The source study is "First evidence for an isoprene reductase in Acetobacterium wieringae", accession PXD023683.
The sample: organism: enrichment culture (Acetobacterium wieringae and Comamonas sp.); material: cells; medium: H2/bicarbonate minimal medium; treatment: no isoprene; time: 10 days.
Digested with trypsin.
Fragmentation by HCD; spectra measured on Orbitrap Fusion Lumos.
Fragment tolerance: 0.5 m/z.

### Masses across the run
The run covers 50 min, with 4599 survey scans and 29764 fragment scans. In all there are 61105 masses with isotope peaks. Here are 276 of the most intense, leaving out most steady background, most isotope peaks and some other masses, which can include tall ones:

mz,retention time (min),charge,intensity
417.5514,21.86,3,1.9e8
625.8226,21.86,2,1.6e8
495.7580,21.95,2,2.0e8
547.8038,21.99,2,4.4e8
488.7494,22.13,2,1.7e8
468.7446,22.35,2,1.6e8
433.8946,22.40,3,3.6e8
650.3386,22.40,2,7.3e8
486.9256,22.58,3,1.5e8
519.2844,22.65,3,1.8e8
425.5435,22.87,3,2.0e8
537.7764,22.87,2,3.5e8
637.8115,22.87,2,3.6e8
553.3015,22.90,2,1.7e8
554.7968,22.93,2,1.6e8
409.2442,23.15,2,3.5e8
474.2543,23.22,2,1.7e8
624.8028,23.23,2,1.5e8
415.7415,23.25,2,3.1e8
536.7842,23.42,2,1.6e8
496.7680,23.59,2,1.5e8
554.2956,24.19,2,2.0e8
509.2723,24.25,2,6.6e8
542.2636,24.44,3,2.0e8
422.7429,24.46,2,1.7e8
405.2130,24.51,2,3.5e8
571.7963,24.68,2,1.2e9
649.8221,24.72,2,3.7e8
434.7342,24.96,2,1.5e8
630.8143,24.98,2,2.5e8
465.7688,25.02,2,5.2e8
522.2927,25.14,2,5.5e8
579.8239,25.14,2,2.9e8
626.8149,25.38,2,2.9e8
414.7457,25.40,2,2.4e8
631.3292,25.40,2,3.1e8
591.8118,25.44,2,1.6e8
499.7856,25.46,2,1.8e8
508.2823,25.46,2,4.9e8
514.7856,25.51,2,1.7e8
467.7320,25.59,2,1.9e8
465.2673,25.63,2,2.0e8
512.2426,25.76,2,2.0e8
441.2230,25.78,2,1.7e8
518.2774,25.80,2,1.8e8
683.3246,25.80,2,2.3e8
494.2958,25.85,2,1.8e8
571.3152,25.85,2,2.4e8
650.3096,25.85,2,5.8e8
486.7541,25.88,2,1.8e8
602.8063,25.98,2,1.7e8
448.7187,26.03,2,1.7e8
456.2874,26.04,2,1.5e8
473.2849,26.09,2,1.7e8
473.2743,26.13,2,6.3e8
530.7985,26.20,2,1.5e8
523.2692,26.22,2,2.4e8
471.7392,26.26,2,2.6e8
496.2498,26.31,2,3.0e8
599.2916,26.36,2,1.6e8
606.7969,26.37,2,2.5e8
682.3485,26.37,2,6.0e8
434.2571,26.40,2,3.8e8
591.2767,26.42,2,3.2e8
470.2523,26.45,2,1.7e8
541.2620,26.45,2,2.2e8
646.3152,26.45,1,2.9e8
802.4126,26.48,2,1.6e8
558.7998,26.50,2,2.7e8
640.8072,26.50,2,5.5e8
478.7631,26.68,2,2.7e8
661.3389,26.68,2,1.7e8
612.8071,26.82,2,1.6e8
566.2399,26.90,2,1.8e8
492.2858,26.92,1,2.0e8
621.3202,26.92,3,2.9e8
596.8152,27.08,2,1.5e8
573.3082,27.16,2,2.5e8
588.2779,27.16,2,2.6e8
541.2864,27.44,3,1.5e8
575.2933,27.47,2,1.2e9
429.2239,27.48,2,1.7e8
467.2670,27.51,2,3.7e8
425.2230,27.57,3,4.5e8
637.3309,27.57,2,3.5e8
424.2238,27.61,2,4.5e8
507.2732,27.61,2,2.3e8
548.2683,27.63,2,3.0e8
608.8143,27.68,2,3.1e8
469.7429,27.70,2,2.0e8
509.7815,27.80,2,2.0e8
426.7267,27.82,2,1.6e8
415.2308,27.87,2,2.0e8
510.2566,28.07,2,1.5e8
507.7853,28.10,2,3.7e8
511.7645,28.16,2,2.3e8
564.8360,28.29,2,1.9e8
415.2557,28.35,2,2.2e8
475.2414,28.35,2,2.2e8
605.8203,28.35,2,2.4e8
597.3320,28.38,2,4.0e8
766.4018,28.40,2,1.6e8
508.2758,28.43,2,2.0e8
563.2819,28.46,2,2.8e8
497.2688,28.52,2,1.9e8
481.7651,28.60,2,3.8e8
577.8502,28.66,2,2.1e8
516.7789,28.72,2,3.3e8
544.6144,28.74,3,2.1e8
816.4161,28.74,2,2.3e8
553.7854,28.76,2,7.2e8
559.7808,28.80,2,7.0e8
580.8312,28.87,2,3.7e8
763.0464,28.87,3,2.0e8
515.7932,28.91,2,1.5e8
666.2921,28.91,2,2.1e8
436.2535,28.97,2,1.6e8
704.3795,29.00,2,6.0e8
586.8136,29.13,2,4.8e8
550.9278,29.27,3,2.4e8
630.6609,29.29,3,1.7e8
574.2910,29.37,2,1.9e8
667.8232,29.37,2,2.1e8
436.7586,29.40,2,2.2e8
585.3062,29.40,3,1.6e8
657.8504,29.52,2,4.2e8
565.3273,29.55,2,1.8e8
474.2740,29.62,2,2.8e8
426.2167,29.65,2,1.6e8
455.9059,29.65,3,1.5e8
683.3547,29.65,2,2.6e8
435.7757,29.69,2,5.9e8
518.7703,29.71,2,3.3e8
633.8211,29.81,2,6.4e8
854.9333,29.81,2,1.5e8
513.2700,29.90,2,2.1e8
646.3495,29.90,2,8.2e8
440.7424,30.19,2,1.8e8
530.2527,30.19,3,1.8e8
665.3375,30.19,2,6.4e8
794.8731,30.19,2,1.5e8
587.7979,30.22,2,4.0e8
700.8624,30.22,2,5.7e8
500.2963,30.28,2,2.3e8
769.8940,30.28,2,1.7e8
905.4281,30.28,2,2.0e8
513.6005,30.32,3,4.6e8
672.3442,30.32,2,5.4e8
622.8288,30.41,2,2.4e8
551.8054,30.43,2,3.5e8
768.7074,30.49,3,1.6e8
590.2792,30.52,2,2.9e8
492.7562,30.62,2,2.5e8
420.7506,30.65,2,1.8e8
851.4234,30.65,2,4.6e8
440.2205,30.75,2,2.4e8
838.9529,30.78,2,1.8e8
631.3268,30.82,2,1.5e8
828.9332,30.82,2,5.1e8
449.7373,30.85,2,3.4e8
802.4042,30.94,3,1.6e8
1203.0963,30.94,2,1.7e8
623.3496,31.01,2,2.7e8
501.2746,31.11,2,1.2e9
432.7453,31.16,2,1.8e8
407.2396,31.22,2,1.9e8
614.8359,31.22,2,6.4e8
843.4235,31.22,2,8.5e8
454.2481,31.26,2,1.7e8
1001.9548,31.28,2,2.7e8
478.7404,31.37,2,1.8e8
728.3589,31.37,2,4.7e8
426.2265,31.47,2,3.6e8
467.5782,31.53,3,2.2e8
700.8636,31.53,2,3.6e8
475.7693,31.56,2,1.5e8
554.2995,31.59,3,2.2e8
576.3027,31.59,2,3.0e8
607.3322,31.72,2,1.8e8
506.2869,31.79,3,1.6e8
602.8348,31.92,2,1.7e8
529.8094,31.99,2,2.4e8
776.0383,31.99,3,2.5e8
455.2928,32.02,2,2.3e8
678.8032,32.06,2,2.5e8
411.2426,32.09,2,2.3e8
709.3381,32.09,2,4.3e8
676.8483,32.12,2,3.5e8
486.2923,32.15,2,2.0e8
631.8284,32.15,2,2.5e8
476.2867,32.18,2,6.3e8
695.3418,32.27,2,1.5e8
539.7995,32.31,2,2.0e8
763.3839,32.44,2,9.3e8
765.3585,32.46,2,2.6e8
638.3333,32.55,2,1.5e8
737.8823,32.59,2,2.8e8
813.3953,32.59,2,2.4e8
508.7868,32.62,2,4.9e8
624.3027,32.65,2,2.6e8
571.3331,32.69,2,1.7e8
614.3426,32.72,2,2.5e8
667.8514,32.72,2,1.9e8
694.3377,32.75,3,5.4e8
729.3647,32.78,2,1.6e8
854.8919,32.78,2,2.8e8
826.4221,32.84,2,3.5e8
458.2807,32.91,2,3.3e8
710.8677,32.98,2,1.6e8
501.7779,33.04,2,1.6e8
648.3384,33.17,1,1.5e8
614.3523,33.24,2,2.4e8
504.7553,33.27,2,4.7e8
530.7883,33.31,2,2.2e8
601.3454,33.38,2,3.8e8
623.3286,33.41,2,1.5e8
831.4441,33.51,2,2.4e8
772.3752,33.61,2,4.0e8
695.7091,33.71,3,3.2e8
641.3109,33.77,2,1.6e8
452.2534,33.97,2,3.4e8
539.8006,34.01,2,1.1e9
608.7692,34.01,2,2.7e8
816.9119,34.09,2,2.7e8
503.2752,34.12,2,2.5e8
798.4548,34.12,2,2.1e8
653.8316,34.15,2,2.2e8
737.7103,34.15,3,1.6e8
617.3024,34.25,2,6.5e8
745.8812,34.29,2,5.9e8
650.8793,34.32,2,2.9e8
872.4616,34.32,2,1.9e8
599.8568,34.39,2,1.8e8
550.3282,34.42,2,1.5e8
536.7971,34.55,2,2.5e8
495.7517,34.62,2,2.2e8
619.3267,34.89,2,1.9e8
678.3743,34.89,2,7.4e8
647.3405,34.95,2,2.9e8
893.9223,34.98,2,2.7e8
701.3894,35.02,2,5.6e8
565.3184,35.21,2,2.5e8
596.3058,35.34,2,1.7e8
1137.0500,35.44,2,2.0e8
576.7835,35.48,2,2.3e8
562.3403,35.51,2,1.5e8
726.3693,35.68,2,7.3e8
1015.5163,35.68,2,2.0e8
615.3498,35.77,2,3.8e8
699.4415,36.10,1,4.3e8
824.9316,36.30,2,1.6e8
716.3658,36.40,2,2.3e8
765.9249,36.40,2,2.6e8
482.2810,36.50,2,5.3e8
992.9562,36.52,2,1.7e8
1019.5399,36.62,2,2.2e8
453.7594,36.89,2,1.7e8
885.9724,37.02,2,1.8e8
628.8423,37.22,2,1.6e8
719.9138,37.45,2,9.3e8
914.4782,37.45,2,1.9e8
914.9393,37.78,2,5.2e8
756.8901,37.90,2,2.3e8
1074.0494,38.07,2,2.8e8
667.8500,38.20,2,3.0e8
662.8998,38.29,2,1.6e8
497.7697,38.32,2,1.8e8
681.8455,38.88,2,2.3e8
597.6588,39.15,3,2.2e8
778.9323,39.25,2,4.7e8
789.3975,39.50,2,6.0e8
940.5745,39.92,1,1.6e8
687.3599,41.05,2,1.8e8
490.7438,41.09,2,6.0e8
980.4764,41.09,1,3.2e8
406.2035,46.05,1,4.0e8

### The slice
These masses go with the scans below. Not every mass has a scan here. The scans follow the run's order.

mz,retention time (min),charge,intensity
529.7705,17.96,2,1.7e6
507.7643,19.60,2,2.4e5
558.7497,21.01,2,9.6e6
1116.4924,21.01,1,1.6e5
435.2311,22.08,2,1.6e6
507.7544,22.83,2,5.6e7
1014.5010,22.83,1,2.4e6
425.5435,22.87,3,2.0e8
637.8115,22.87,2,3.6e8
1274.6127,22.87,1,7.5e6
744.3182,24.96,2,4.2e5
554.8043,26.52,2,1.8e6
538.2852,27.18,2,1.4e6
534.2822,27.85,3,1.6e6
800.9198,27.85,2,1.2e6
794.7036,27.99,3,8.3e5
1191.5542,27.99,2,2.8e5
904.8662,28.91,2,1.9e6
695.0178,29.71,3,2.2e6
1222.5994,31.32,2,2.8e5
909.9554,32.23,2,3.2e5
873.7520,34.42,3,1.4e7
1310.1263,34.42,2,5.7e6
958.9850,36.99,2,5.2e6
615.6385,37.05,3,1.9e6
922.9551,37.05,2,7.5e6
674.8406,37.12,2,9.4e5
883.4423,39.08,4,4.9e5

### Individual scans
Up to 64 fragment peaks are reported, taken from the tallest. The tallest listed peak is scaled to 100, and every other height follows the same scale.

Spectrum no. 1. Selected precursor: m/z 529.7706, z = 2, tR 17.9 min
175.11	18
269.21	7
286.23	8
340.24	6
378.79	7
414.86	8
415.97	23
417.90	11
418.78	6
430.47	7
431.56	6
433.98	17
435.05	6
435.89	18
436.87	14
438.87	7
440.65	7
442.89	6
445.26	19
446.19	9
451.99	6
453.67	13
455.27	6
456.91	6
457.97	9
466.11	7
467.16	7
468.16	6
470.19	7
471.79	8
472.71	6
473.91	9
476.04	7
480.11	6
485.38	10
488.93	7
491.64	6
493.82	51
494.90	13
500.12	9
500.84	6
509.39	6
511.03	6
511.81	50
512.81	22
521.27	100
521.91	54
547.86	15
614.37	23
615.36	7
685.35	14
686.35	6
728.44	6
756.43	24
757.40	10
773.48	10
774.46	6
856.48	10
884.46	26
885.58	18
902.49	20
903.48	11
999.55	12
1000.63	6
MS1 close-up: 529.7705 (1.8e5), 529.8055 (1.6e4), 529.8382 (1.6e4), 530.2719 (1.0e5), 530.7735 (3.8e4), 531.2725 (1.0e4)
Annotation:
- y1, 175.11
- y4, 445.26
- y7, 773.48
- y8, 902.49
- b4, 485.38
- b5, 614.37
- b6, 685.35
- b7, 756.43
- b8, 884.46
- b2-17, 269.21
- a7, 728.44
- a8, 856.48
- b5 M+1, 615.36
- b6 M+1, 686.35
- b7 M+1, 757.40
- y7 M+1, 774.46
- b8 M+1, 885.58
- y8 M+1, 903.48
Top hit: REQAEAAQR
Conf.: confident, 99%

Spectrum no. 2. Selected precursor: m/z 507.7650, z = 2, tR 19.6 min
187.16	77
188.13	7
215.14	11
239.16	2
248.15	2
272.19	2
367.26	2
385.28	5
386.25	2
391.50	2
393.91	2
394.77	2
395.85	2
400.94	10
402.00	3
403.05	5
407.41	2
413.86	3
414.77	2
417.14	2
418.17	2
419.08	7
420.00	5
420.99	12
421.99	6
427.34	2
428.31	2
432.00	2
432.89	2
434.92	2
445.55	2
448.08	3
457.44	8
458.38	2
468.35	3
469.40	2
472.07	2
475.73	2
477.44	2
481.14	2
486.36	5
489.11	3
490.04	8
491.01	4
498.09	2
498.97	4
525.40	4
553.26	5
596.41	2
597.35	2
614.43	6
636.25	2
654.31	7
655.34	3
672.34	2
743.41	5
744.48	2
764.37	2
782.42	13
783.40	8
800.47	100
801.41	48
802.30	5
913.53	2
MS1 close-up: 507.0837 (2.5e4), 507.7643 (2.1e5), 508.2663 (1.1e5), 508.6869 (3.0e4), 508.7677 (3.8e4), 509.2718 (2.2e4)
Annotation:
- y2, 248.15
- y3, 385.28
- y4, 486.36
- y5, 614.43
- y6, 743.41
- y7, 800.47
- y7^2, 400.94
- y8, 913.53
- b2, 215.14
- b3, 272.19
- y3-18, 367.26
- y4-18, 468.35
- y5-18, 596.41
- y5-17, 597.35
- y7-18, 782.42
- a2, 187.16
- y3 M+1, 386.25
- y6 M+1, 744.48
- y7 M+1, 801.41
Top hit: TIGEQTHTK
Conf.: confident, 99%

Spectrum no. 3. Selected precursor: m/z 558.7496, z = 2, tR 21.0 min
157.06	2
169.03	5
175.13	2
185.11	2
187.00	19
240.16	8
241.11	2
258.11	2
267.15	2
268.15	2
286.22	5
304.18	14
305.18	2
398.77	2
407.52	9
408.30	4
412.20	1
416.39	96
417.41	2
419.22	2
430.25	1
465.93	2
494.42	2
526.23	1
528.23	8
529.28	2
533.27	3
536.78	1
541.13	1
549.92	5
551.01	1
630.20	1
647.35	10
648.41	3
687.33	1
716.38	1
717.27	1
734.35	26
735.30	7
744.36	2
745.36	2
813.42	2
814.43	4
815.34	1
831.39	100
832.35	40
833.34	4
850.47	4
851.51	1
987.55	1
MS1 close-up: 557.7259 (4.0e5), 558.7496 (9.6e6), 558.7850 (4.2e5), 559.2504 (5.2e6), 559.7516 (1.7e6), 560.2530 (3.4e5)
Annotation:
- y1, 175.13
- y2, 304.18
- y3, 419.22
- y4, 533.27
- y5, 647.35
- y6, 734.35
- y7, 831.39
- y7^2, 416.39
- y9^2, 494.42
- b2, 187.00
- y1-18, 157.06
- y7-17, 814.43
- b2-18, 169.03
- a3, 258.11
- p-18^2, 549.92
- y5 M+1, 648.41
- y6 M+1, 735.30
- y7-17 M+1, 815.34
- y7 M+1, 832.35
Top hit: EGVPSNNDER
Conf.: confident, 99%

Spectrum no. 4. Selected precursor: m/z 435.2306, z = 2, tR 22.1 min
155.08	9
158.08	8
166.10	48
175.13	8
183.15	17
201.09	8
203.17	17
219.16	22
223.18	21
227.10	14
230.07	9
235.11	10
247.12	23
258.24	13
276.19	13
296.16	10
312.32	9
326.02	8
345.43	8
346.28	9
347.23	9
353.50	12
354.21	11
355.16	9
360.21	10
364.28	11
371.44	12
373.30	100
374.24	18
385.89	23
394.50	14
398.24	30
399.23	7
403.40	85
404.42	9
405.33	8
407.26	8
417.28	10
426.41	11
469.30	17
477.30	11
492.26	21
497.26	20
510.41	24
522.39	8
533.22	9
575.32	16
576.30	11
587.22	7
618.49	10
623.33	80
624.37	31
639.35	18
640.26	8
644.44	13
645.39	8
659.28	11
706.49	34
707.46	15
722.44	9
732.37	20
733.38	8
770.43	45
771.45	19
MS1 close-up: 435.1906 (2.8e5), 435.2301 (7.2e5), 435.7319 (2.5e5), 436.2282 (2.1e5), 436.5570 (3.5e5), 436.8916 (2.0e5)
Annotation:
- y2, 276.19
- y3, 373.30
- y4, 510.41
- y5, 623.33
- y5^2, 312.32
- y6, 770.43
- y6^2, 385.89
- b2, 247.12
- b3, 360.21
- b4, 497.26
- y4-18, 492.26
- a2, 219.16
- p-18^2, 426.41
- y3 M+1, 374.24
- y5 M+1, 624.37
- y6 M+1, 771.45
Top hit: VM[+15.9949]LHPEK
Conf.: confident, 99%

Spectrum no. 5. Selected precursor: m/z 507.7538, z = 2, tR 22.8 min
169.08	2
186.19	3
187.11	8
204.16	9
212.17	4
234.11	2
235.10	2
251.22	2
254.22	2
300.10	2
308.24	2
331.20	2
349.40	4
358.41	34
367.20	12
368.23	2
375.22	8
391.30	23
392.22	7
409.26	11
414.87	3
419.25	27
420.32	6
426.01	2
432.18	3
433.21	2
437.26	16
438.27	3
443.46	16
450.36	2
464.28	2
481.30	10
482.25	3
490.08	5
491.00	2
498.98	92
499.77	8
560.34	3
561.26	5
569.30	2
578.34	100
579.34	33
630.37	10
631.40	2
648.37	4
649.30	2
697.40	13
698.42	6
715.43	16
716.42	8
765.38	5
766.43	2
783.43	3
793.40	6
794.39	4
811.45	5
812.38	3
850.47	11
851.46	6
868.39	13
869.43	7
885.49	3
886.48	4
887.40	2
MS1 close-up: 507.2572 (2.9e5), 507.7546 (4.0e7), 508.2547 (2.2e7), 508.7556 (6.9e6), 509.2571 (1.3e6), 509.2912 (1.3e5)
Annotation:
- y2, 204.16
- y3, 367.20
- y4, 481.30
- y5, 578.34
- y6, 715.43
- y6^2, 358.41
- y7^2, 414.87
- y8, 885.49
- y8^2, 443.46
- b4, 437.26
- b6, 648.37
- b8, 868.39
- y2-18, 186.19
- y4-17, 464.28
- y5-18, 560.34
- y5-17, 561.26
- y6-18, 697.40
- b2-18, 169.08
- b4-18, 419.25
- b6-18, 630.37
- b7-18, 793.40
- b8-18, 850.47
- a4, 409.26
- a7, 783.43
- p-18^2, 498.98
- y3 M+1, 368.23
- b4-18 M+1, 420.32
- b4 M+1, 438.27
- y4 M+1, 482.25
- y5 M+1, 579.34
- b6 M+1, 649.30
- y6 M+1, 716.42
- b8 M+1, 869.43
Top hit: EGIHPNYGK
Conf.: confident, 99%

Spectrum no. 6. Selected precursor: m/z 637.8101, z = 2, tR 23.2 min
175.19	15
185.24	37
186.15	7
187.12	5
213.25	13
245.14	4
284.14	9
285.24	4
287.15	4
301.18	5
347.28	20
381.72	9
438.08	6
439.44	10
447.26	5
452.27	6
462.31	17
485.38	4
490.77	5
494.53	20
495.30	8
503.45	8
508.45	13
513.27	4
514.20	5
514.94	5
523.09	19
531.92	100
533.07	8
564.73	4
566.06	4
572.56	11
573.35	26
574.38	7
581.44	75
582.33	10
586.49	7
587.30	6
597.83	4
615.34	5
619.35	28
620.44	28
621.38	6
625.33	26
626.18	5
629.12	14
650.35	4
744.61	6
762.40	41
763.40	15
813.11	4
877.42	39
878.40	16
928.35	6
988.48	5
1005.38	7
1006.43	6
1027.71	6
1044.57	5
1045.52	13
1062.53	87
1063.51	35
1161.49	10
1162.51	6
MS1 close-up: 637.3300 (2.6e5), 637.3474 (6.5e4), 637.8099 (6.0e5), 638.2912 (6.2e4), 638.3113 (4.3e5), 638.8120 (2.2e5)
Annotation:
- y1, 175.19
- y3, 347.28
- y4, 462.31
- y5, 625.33
- y6, 762.40
- y6^2, 381.72
- y7, 877.42
- y7^2, 439.44
- y8^2, 503.45
- y9, 1062.53
- y9^2, 531.92
- y10, 1161.49
- y10^2, 581.44
- b2, 213.25
- b5, 513.27
- b6, 650.35
- b8, 928.35
- y8-17, 988.48
- y8-18^2, 494.53
- y9-18, 1044.57
- y9-17, 1045.52
- y10-18^2, 572.56
- a2, 185.24
- a5, 485.38
- p-18^2, 629.12
- y5 M+1, 626.18
- y6 M+1, 763.40
- y7 M+1, 878.40
- y9 M+1, 1063.51
- y10 M+1, 1162.51
Top hit: IVGQDHYDTAR
Conf.: confident, 99%

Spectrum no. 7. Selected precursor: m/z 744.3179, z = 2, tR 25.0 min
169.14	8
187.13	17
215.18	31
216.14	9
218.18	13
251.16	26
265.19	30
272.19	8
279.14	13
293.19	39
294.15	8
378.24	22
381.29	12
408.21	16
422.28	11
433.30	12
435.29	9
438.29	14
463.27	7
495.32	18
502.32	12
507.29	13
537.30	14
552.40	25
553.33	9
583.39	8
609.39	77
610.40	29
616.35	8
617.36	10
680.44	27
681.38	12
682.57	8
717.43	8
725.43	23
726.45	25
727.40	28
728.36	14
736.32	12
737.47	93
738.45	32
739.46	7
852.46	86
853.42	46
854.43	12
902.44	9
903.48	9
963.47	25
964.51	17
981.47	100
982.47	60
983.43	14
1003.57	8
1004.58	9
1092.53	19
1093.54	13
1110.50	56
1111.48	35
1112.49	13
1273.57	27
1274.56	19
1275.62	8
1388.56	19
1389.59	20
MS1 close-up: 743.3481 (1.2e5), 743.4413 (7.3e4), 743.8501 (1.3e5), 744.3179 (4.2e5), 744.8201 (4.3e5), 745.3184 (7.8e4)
Annotation:
- y2, 218.18
- y3, 381.29
- y4, 438.29
- y5, 495.32
- y6, 552.40
- y7, 609.39
- y8, 680.44
- y9, 737.47
- y10, 852.46
- y11, 981.47
- y12, 1110.50
- y13, 1273.57
- y14, 1388.56
- b2, 215.18
- b3, 378.24
- b4, 507.29
- y11-18, 963.47
- y12-18, 1092.53
- a2, 187.13
- y6 M+1, 553.33
- y7 M+1, 610.40
- y8 M+1, 681.38
- y9 M+1, 738.45
- y10 M+1, 853.42
- y11 M+1, 982.47
- y12 M+1, 1111.48
- y13 M+1, 1274.56
- y14 M+1, 1389.59
Top hit: VDYEEDGAGGGGYAK
Conf.: confident, 99%

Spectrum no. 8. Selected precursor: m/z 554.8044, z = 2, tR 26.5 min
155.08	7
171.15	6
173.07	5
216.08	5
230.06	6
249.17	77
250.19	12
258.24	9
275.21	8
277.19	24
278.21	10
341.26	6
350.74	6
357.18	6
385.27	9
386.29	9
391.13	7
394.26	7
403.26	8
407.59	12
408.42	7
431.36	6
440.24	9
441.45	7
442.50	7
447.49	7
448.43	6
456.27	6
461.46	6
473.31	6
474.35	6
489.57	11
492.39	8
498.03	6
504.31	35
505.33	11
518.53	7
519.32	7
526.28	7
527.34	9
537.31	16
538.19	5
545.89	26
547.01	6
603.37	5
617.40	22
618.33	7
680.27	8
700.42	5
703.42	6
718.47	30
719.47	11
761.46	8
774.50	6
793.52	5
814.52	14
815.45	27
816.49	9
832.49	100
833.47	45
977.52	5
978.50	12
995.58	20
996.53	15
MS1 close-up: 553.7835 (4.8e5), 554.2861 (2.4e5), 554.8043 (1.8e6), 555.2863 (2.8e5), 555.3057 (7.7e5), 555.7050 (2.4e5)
Annotation:
- y2, 275.21
- y3, 403.26
- y4, 504.31
- y5, 617.40
- y6, 718.47
- y7, 832.49
- y8, 995.58
- b2, 277.19
- b3, 391.13
- b4, 492.39
- y2-17, 258.24
- y3-18, 385.27
- y6-18, 700.42
- y7-18, 814.52
- y7-17, 815.45
- y8-18, 977.52
- y8-17, 978.50
- b4-18, 474.35
- a2, 249.17
- p-18^2, 545.89
- y4 M+1, 505.33
- y5 M+1, 618.33
- y6 M+1, 719.47
- y7 M+1, 833.47
- y8 M+1, 996.53
Top hit: LYNTLTQQK
Conf.: confident, 98%

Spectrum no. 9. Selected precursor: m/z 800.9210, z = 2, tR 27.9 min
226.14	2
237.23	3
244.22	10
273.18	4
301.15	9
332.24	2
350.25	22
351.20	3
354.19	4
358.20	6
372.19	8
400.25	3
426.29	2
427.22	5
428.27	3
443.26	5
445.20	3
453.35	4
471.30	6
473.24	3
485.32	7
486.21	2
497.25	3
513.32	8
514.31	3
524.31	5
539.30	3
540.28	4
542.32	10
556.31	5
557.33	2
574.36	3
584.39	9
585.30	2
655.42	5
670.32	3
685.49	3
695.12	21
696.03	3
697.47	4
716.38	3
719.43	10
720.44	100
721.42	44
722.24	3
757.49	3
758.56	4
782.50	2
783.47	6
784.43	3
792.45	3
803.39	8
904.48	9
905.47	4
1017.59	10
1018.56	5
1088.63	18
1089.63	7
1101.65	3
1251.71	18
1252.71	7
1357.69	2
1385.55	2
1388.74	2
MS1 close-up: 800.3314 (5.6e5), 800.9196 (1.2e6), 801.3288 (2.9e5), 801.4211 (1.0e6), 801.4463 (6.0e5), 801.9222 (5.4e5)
Annotation:
- y2, 244.22
- y3, 358.20
- y4, 473.24
- y7, 716.38
- y8, 803.39
- y9, 904.48
- y10, 1017.59
- y11, 1088.63
- y12, 1251.71
- y13, 1388.74
- y13^2, 695.12
- b3, 350.25
- b4, 513.32
- b5, 584.39
- b6, 697.47
- b13, 1357.69
- y2-18, 226.14
- b3-18, 332.24
- a4, 485.32
- a5, 556.31
- b3 M+1, 351.20
- b4 M+1, 514.31
- b5 M+1, 585.30
- y9 M+1, 905.47
- y10 M+1, 1018.56
- y11 M+1, 1089.63
- y12 M+1, 1252.71
Top hit: IVHYALTSGSVDNPK
Conf.: confident, 99%

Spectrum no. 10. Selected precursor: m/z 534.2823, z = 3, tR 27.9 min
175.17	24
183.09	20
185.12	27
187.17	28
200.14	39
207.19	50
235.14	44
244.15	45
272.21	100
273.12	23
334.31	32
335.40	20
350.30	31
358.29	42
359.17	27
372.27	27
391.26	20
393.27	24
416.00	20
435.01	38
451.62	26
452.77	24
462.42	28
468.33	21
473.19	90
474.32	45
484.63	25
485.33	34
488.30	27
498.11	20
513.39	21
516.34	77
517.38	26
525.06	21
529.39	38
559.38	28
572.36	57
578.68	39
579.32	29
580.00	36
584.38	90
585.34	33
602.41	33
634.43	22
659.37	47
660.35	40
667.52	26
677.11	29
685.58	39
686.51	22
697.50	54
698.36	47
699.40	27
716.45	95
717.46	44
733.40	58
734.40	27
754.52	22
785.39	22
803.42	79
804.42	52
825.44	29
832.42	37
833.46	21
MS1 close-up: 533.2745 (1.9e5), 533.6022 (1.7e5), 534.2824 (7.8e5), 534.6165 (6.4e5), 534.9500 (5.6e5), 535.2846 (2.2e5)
The same neutral mass as scan 9, at another charge and at about the same time. Shared peaks include scan 9's b4, b5, b6, y2, y3, y4, y7 and y8.
Annotation:
- y2, 244.15
- y3, 358.29
- y4, 473.19
- y5, 572.36
- y6, 659.37
- y7, 716.45
- y8, 803.42
- b3, 350.30
- b4, 513.39
- b5, 584.38
- b6, 697.50
- y8-18, 785.39
- a2, 185.12
- b5 M+1, 585.34
- y7 M+1, 717.46
- y8 M+1, 804.42
Top hit: IVHYALTSGSVDNPK
Conf.: confident, 99%

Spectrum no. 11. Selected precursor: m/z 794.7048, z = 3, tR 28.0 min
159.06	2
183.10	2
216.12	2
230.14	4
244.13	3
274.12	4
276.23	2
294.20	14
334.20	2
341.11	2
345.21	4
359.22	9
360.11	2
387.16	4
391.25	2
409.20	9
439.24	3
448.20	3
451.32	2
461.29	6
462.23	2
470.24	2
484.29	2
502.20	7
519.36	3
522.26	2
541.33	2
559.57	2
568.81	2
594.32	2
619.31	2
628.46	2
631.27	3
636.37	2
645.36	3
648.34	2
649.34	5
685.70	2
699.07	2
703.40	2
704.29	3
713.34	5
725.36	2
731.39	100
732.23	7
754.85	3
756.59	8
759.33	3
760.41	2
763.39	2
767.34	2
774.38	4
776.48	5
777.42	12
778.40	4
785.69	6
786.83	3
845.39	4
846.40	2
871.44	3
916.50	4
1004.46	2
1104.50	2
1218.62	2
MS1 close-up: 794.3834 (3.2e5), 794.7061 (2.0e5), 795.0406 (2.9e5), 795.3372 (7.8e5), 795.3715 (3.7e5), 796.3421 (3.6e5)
Annotation:
- y3, 359.22
- y6, 645.36
- y7, 774.38
- y8, 845.39
- y9, 916.50
- y11, 1104.50
- y12, 1218.62
- y15^2, 756.59
- b8, 871.44
- y3 M+1, 360.11
- y8 M+1, 846.40
Top hit: NEPLSENSPPVNTSAAESAQPDK
Conf.: probable, 90%

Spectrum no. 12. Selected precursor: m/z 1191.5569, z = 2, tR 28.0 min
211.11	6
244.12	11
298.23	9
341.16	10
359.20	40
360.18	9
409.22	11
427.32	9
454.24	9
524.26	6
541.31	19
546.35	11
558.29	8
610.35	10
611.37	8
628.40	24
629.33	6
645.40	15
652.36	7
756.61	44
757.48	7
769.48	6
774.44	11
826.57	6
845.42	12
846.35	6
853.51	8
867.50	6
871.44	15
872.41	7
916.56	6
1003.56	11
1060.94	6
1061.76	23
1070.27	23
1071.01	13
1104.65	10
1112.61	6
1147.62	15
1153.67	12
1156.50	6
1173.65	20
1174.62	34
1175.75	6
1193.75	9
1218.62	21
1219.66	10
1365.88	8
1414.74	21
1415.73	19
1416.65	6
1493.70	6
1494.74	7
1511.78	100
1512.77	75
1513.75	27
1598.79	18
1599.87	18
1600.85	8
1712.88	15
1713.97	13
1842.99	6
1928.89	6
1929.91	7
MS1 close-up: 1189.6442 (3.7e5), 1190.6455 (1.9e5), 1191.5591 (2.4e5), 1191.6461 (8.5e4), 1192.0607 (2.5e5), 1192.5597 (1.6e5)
Same neutral mass as scan 11, at another charge and at about the same time. Recurring here: that scan's y3, y6, y7, y8, y9, y11, y12 and y15^2.
Annotation:
- y3, 359.20
- y5, 558.29
- y6, 645.40
- y7, 774.44
- y8, 845.42
- y9, 916.56
- y10, 1003.56
- y11, 1104.65
- y12, 1218.62
- y14, 1414.74
- y15, 1511.78
- y15^2, 756.61
- y16, 1598.79
- y17, 1712.88
- y19, 1928.89
- y21^2, 1070.27
- b2, 244.12
- b3, 341.16
- b4, 454.24
- b5, 541.31
- b8, 871.44
- y6-17, 628.40
- y15-18, 1493.70
- y15-17, 1494.74
- b5-17, 524.26
- b6-18, 652.36
- b8-18, 853.51
- b11-17, 1147.62
- y3 M+1, 360.18
- y6-17 M+1, 629.33
- y8 M+1, 846.35
- b8 M+1, 872.41
- y12 M+1, 1219.66
- y14 M+1, 1415.73
- y15 M+1, 1512.77
- y16 M+1, 1599.87
- y17 M+1, 1713.97
- y19 M+1, 1929.91
Top hit: NEPLSENSPPVNTSAAESAQPDK
Conf.: confident, 99%

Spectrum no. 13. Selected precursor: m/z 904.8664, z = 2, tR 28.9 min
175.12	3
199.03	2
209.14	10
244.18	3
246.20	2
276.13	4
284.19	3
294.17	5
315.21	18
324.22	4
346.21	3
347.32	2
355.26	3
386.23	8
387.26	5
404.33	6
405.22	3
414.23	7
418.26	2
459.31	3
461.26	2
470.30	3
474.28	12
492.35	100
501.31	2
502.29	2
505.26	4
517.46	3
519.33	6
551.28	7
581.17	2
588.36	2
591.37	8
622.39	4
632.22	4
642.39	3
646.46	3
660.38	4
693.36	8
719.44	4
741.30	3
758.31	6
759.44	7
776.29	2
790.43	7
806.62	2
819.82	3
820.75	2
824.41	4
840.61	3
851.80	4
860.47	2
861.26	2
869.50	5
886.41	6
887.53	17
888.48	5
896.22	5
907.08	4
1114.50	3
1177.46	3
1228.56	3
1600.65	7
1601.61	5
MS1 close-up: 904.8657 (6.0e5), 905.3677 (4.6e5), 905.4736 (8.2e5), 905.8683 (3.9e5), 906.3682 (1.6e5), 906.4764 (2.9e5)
Annotation: nothing assigned
Top hit: not identified

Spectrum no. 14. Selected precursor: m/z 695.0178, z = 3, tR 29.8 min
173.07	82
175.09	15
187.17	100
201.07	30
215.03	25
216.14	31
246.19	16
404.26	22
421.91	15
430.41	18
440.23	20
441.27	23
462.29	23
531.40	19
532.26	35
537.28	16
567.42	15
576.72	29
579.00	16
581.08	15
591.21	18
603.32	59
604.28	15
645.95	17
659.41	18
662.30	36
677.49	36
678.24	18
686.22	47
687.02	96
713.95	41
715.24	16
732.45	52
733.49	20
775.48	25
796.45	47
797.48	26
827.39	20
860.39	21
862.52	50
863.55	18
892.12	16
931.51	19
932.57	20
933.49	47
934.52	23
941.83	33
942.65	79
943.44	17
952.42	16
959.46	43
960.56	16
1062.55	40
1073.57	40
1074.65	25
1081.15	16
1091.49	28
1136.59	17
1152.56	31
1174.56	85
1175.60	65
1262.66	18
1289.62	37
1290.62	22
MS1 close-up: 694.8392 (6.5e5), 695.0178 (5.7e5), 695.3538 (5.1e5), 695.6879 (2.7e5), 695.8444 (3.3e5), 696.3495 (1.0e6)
Annotation:
- y1, 175.09
- y2, 246.19
- y4, 404.26
- y5, 532.26
- y6, 603.32
- y7, 732.45
- y8, 860.39
- y9, 931.51
- y13, 1289.62
- y14^2, 713.95
- y16^2, 827.39
- y18^2, 941.83
- b2, 201.07
- b9, 952.42
- b11, 1152.56
- b11^2, 576.72
- y7-17, 715.24
- a2, 173.07
- y6 M+1, 604.28
- y7 M+1, 733.49
- y13 M+1, 1290.62
Top hit: TVTEIIHGTEAAQEAQSAAR
Conf.: confident, 99%

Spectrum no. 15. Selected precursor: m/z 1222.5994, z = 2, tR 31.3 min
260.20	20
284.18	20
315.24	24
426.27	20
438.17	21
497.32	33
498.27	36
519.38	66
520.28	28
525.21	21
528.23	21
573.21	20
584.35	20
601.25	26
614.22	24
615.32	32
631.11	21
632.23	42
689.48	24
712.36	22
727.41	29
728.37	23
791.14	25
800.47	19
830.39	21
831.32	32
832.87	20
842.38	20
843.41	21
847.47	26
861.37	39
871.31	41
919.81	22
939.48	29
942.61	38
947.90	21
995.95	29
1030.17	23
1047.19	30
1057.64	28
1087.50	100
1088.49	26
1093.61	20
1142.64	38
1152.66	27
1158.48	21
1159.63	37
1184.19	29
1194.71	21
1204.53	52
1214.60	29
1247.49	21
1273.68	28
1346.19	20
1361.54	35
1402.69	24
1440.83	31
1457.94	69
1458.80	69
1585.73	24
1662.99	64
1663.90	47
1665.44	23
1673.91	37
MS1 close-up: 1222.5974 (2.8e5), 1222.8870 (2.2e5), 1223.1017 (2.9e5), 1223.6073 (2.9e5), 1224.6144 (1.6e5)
Annotation: nothing assigned
Top hit: not identified

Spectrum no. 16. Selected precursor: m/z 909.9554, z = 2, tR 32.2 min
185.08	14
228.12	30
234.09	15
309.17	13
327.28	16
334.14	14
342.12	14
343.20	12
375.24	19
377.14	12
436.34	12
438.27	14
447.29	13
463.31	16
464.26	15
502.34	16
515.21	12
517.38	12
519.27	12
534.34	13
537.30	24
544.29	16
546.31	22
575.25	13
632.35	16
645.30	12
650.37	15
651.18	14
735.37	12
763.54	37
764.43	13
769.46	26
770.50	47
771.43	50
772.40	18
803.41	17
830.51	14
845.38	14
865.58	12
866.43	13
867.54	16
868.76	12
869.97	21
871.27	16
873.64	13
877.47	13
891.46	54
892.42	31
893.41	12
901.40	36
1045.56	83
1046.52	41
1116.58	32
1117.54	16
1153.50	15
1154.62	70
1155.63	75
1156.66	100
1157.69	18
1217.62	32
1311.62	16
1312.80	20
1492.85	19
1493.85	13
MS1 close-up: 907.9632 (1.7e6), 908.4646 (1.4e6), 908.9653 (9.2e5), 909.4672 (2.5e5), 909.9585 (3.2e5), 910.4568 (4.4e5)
Annotation:
- y6, 502.34
- y11, 1045.56
- y12, 1116.58
- y13, 1217.62
- y15, 1492.85
- b2, 228.12
- b3, 327.28
- b3-18, 309.17
- p-18^2, 901.40
- y11 M+1, 1046.52
- y12 M+1, 1117.54
- y15 M+1, 1493.85
Top hit: QVVFQTAPMGEEGAAGVK
Conf.: possible, 50%

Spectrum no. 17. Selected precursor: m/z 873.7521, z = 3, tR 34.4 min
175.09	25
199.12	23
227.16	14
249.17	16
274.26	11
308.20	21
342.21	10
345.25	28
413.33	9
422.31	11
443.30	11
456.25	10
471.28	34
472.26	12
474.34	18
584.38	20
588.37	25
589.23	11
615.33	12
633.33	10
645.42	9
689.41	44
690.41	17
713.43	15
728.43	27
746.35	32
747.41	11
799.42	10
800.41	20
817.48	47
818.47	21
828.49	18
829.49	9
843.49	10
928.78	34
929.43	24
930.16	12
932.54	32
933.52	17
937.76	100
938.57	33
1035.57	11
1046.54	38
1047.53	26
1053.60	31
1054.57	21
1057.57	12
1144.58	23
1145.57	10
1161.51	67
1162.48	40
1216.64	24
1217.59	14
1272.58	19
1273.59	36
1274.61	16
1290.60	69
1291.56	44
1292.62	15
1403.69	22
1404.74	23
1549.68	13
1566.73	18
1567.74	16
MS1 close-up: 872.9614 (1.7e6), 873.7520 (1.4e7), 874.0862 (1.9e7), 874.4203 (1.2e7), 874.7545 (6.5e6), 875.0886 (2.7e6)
Annotation:
- y1, 175.09
- y2, 274.26
- y3, 345.25
- y4, 474.34
- y5, 588.37
- y6, 689.41
- y7, 817.48
- y8, 932.54
- y9, 1046.54
- y10, 1161.51
- y11, 1290.60
- y12, 1403.69
- y13, 1566.73
- y16^2, 937.76
- b2, 227.16
- b3, 342.21
- b6, 645.42
- b7, 746.35
- b8, 843.49
- b10, 1053.60
- b11, 1216.64
- y4-18, 456.25
- y7-18, 799.42
- y7-17, 800.41
- y10-17, 1144.58
- y11-18, 1272.58
- y11-17, 1273.59
- y13-17, 1549.68
- b7-18, 728.43
- b10-18, 1035.57
- y5 M+1, 589.23
- y6 M+1, 690.41
- b7 M+1, 747.41
- y7 M+1, 818.47
- y8 M+1, 933.52
- y9 M+1, 1047.53
- b10 M+1, 1054.57
- y10-17 M+1, 1145.57
- y10 M+1, 1162.48
- b11 M+1, 1217.59
- y11-17 M+1, 1274.61
- y11 M+1, 1291.56
- y12 M+1, 1404.74
- y13 M+1, 1567.74
Top hit: ILDSSETPPIYIEDNDQTNEAVR
Conf.: confident, 99%

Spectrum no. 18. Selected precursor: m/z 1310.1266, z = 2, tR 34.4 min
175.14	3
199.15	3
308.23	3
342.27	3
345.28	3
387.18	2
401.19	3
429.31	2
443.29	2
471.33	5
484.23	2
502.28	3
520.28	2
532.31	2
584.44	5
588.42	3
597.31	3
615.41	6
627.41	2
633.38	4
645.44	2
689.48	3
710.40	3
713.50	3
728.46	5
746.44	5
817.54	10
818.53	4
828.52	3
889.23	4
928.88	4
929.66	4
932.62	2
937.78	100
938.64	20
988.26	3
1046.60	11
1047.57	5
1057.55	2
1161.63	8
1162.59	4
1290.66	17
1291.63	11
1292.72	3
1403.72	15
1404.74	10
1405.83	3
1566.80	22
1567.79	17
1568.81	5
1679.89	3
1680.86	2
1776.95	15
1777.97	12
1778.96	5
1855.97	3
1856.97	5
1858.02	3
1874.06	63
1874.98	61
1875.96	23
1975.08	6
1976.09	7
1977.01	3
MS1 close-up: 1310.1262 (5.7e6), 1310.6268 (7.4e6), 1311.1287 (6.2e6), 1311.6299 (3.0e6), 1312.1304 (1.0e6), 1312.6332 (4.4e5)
Same neutral mass as scan 17, at another charge and at about the same time. Shared peaks include scan 17's y7, y8, y9, y10, y11, y12, y13 and y16^2.
Annotation:
- y1, 175.14
- y3, 345.28
- y5, 588.42
- y6, 689.48
- y7, 817.54
- y8, 932.62
- y9, 1046.60
- y10, 1161.63
- y11, 1290.66
- y12, 1403.72
- y13, 1566.80
- y14, 1679.89
- y15, 1776.95
- y15^2, 889.23
- y16, 1874.06
- y16^2, 937.78
- y17, 1975.08
- y17^2, 988.26
- b3, 342.27
- b4, 429.31
- b6, 645.44
- b7, 746.44
- y16-18, 1855.97
- y16-17, 1856.97
- b6-18, 627.41
- b7-18, 728.46
- a2, 199.15
- y7 M+1, 818.53
- y9 M+1, 1047.57
- y10 M+1, 1162.59
- y11 M+1, 1291.63
- y12 M+1, 1404.74
- y13 M+1, 1567.79
- y14 M+1, 1680.86
- y15 M+1, 1777.97
- y16-17 M+1, 1858.02
- y16 M+1, 1874.98
- y17 M+1, 1976.09
Top hit: ILDSSETPPIYIEDNDQTNEAVR
Conf.: confident, 99%

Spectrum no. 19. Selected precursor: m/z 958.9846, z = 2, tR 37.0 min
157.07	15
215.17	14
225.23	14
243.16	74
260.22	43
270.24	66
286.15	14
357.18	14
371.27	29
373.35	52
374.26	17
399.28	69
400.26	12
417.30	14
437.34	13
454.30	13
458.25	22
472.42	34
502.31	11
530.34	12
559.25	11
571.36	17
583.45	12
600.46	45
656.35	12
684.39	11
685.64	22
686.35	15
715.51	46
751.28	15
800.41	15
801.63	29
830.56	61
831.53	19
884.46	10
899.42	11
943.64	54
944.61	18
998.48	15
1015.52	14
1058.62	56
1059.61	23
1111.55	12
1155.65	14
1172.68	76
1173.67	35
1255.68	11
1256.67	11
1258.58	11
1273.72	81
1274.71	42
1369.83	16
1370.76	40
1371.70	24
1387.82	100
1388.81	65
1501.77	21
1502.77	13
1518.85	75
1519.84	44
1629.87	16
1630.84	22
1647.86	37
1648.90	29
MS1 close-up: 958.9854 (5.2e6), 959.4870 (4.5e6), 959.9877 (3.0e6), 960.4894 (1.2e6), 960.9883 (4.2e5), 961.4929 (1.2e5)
Annotation:
- y2, 260.22
- y3, 373.35
- y4, 472.42
- y5, 600.46
- y6, 715.51
- y7, 830.56
- y8, 943.64
- y9, 1058.62
- y10, 1172.68
- y11, 1273.72
- y12, 1387.82
- y13, 1518.85
- y14, 1647.86
- b2, 157.07
- b3, 270.24
- b4, 399.28
- b5, 530.34
- y5-17, 583.45
- y10-17, 1155.65
- y11-18, 1255.68
- y11-17, 1256.67
- y12-18, 1369.83
- y12-17, 1370.76
- y12-18^2, 685.64
- y13-17, 1501.77
- y14-17, 1630.84
- a4, 371.27
- a5, 502.31
- y14-18 or a15, 1629.87
- y3 M+1, 374.26
- b4 M+1, 400.26
- y7 M+1, 831.53
- y8 M+1, 944.61
- y9 M+1, 1059.61
- y10 M+1, 1173.67
- y11 M+1, 1274.71
- y12-17 M+1, 1371.70
- y12 M+1, 1388.81
- y13-17 M+1, 1502.77
- y13 M+1, 1519.84
- y14 M+1, 1648.90
Top hit: GVIEMNTNDLDDQVLLK
Conf.: confident, 99%

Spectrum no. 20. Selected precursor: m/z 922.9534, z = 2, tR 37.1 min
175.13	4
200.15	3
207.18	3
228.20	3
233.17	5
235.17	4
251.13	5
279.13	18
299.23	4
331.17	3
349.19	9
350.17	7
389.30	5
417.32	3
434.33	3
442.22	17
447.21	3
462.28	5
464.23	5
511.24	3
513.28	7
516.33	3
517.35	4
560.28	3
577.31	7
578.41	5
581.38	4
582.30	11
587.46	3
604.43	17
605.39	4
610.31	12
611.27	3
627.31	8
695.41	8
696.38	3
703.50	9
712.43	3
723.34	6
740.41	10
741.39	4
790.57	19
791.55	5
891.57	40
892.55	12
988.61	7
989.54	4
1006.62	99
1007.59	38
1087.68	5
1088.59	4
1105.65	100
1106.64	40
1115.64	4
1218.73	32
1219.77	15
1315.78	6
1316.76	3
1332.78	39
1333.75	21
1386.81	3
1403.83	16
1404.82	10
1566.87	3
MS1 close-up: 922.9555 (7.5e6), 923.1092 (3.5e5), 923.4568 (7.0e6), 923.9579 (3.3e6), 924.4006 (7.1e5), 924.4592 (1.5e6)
Annotation:
- y1, 175.13
- y3, 389.30
- y4, 517.35
- y5, 604.43
- y6, 703.50
- y7, 790.57
- y8, 891.57
- y9, 1006.62
- y10, 1105.65
- y11, 1218.73
- y12, 1332.78
- y13, 1403.83
- y14, 1566.87
- b2, 279.13
- b3, 442.22
- b4, 513.28
- b5, 627.31
- b6, 740.41
- y5-17, 587.46
- y9-18, 988.61
- y10-18, 1087.68
- y12-17, 1315.78
- y13-17, 1386.81
- b5-17, 610.31
- b6-17, 723.34
- a2, 251.13
- a6, 712.43
- y5 M+1, 605.39
- b5-17 M+1, 611.27
- b6 M+1, 741.39
- y7 M+1, 791.55
- y8 M+1, 892.55
- y9 M+1, 1007.59
- y10 M+1, 1106.64
- y11 M+1, 1219.77
- y12-17 M+1, 1316.76
- y12 M+1, 1333.75
- y13 M+1, 1404.82
Top hit: YDYANLVDTSVSQTLR
Conf.: confident, 99%

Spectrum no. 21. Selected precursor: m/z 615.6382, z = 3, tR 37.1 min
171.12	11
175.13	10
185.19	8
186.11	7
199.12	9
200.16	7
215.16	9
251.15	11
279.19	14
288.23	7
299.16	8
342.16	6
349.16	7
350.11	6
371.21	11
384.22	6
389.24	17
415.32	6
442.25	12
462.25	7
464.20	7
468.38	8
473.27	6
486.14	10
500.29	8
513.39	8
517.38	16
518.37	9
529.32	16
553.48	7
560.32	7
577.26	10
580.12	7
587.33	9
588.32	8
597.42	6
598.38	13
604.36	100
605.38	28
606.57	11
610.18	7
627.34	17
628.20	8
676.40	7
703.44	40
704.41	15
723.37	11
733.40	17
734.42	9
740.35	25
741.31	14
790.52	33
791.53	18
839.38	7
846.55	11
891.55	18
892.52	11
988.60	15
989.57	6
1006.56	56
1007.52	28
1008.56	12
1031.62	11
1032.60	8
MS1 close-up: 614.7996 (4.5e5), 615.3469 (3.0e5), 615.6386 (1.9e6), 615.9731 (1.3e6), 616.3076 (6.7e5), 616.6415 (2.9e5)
Same neutral mass as scan 20, at another charge and at about the same time. The peaks in common include scan 20's y1, y3, y4, y5, y6, y7, y8 and y9.
Annotation:
- y1, 175.13
- y2, 288.23
- y3, 389.24
- y4, 517.38
- y5, 604.36
- y6, 703.44
- y7, 790.52
- y8, 891.55
- y9, 1006.56
- y10^2, 553.48
- b2, 279.19
- b3, 442.25
- b4, 513.39
- b5, 627.34
- b6, 740.35
- b7, 839.38
- y4-17, 500.29
- y5-17, 587.33
- y9-18, 988.60
- b6-17, 723.37
- a2, 251.15
- y5 M+1, 605.38
- b5 M+1, 628.20
- y6 M+1, 704.41
- b6 M+1, 741.31
- y7 M+1, 791.53
- y8 M+1, 892.52
- y9 M+1, 1007.52
Top hit: YDYANLVDTSVSQTLR
Conf.: confident, 99%

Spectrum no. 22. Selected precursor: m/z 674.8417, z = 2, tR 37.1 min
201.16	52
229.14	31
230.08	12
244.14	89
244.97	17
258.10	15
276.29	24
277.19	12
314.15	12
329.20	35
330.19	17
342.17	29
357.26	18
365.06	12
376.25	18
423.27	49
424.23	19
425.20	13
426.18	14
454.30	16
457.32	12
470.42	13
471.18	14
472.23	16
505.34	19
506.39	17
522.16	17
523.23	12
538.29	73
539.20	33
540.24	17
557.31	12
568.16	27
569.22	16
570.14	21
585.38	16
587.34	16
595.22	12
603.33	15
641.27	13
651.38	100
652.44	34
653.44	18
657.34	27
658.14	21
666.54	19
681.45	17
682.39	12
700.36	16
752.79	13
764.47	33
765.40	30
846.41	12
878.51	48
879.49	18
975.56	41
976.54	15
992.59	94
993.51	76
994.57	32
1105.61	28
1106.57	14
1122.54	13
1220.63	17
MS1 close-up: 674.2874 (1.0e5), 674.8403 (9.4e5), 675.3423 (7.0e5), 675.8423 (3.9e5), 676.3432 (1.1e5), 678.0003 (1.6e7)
Annotation:
- y2, 276.29
- y3, 423.27
- y4, 538.29
- y5, 651.38
- y6, 764.47
- y7, 878.51
- y8, 992.59
- y9, 1105.61
- y10, 1220.63
- b3, 244.14
- b4, 357.26
- b5, 471.18
- b6, 585.38
- y8-17, 975.56
- b5-17, 454.30
- b7-17, 681.45
- a4, 329.20
- a6, 557.31
- y3 M+1, 424.23
- y4 M+1, 539.20
- y5 M+1, 652.44
- y7 M+1, 879.49
- y8-17 M+1, 976.54
- y9 M+1, 1106.57
Top hit: GADINNILDFEK
Conf.: confident, 99%

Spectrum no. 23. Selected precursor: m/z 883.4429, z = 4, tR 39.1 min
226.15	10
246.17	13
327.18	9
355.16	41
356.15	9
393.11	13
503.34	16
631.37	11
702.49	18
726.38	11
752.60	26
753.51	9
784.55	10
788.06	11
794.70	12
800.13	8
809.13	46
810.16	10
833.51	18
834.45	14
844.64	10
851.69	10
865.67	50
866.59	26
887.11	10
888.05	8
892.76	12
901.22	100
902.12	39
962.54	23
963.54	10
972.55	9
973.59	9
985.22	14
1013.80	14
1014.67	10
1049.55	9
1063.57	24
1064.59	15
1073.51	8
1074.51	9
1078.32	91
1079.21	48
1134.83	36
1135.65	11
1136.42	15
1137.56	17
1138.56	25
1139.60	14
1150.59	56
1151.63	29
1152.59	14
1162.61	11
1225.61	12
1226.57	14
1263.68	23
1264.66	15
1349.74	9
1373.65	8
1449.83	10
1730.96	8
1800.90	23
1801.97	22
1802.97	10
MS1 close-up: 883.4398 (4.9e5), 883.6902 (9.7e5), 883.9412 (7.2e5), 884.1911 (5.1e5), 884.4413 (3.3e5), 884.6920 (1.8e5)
Annotation:
- y4, 503.34
- y5, 631.37
- y6, 702.49
- y7, 833.51
- y8, 962.54
- y9, 1063.57
- y10, 1150.59
- y11, 1263.68
- y16, 1730.96
- b13^2, 752.60
- b14^2, 809.13
- b15^2, 865.67
- b16, 1800.90
- b16^2, 901.22
- b18^2, 985.22
- b19^2, 1013.80
- b20^2, 1078.32
- b21^2, 1134.83
- b22^3, 794.70
- b25^2, 1349.74
- b8-18, 972.55
- b8-17, 973.59
- y8 M+1, 963.54
- y9 M+1, 1064.59
- y10 M+1, 1151.63
- y11 M+1, 1264.66
Top hit: YAFEDVKHPETGEILAPAGEIISTEMAQNIEK
Conf.: confident, 99%

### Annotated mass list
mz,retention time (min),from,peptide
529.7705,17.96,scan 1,REQAEAAQR
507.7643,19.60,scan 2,TIGEQTHTK
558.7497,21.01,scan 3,EGVPSNNDER
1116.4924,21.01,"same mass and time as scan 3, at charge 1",EGVPSNNDER
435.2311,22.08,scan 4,VM[+15.9949]LHPEK
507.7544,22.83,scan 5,EGIHPNYGK
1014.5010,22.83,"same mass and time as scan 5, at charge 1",EGIHPNYGK
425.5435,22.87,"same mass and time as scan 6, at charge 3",IVGQDHYDTAR
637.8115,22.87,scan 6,IVGQDHYDTAR
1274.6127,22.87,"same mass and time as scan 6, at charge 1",IVGQDHYDTAR
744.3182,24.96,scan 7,VDYEEDGAGGGGYAK
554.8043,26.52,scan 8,LYNTLTQQK
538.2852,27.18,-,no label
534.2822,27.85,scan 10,IVHYALTSGSVDNPK
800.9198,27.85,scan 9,IVHYALTSGSVDNPK
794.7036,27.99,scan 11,NEPLSENSPPVNTSAAESAQPDK
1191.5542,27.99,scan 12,NEPLSENSPPVNTSAAESAQPDK
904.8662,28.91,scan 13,no label
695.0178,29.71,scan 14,TVTEIIHGTEAAQEAQSAAR
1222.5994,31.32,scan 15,no label
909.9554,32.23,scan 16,QVVFQTAPMGEEGAAGVK (uncertain)
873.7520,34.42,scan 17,ILDSSETPPIYIEDNDQTNEAVR
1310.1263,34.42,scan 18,ILDSSETPPIYIEDNDQTNEAVR
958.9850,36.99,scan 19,GVIEMNTNDLDDQVLLK
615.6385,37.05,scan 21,YDYANLVDTSVSQTLR
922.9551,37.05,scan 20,YDYANLVDTSVSQTLR
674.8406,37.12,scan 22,GADINNILDFEK
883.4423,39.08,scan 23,YAFEDVKHPETGEILAPAGEIISTEMAQNIEK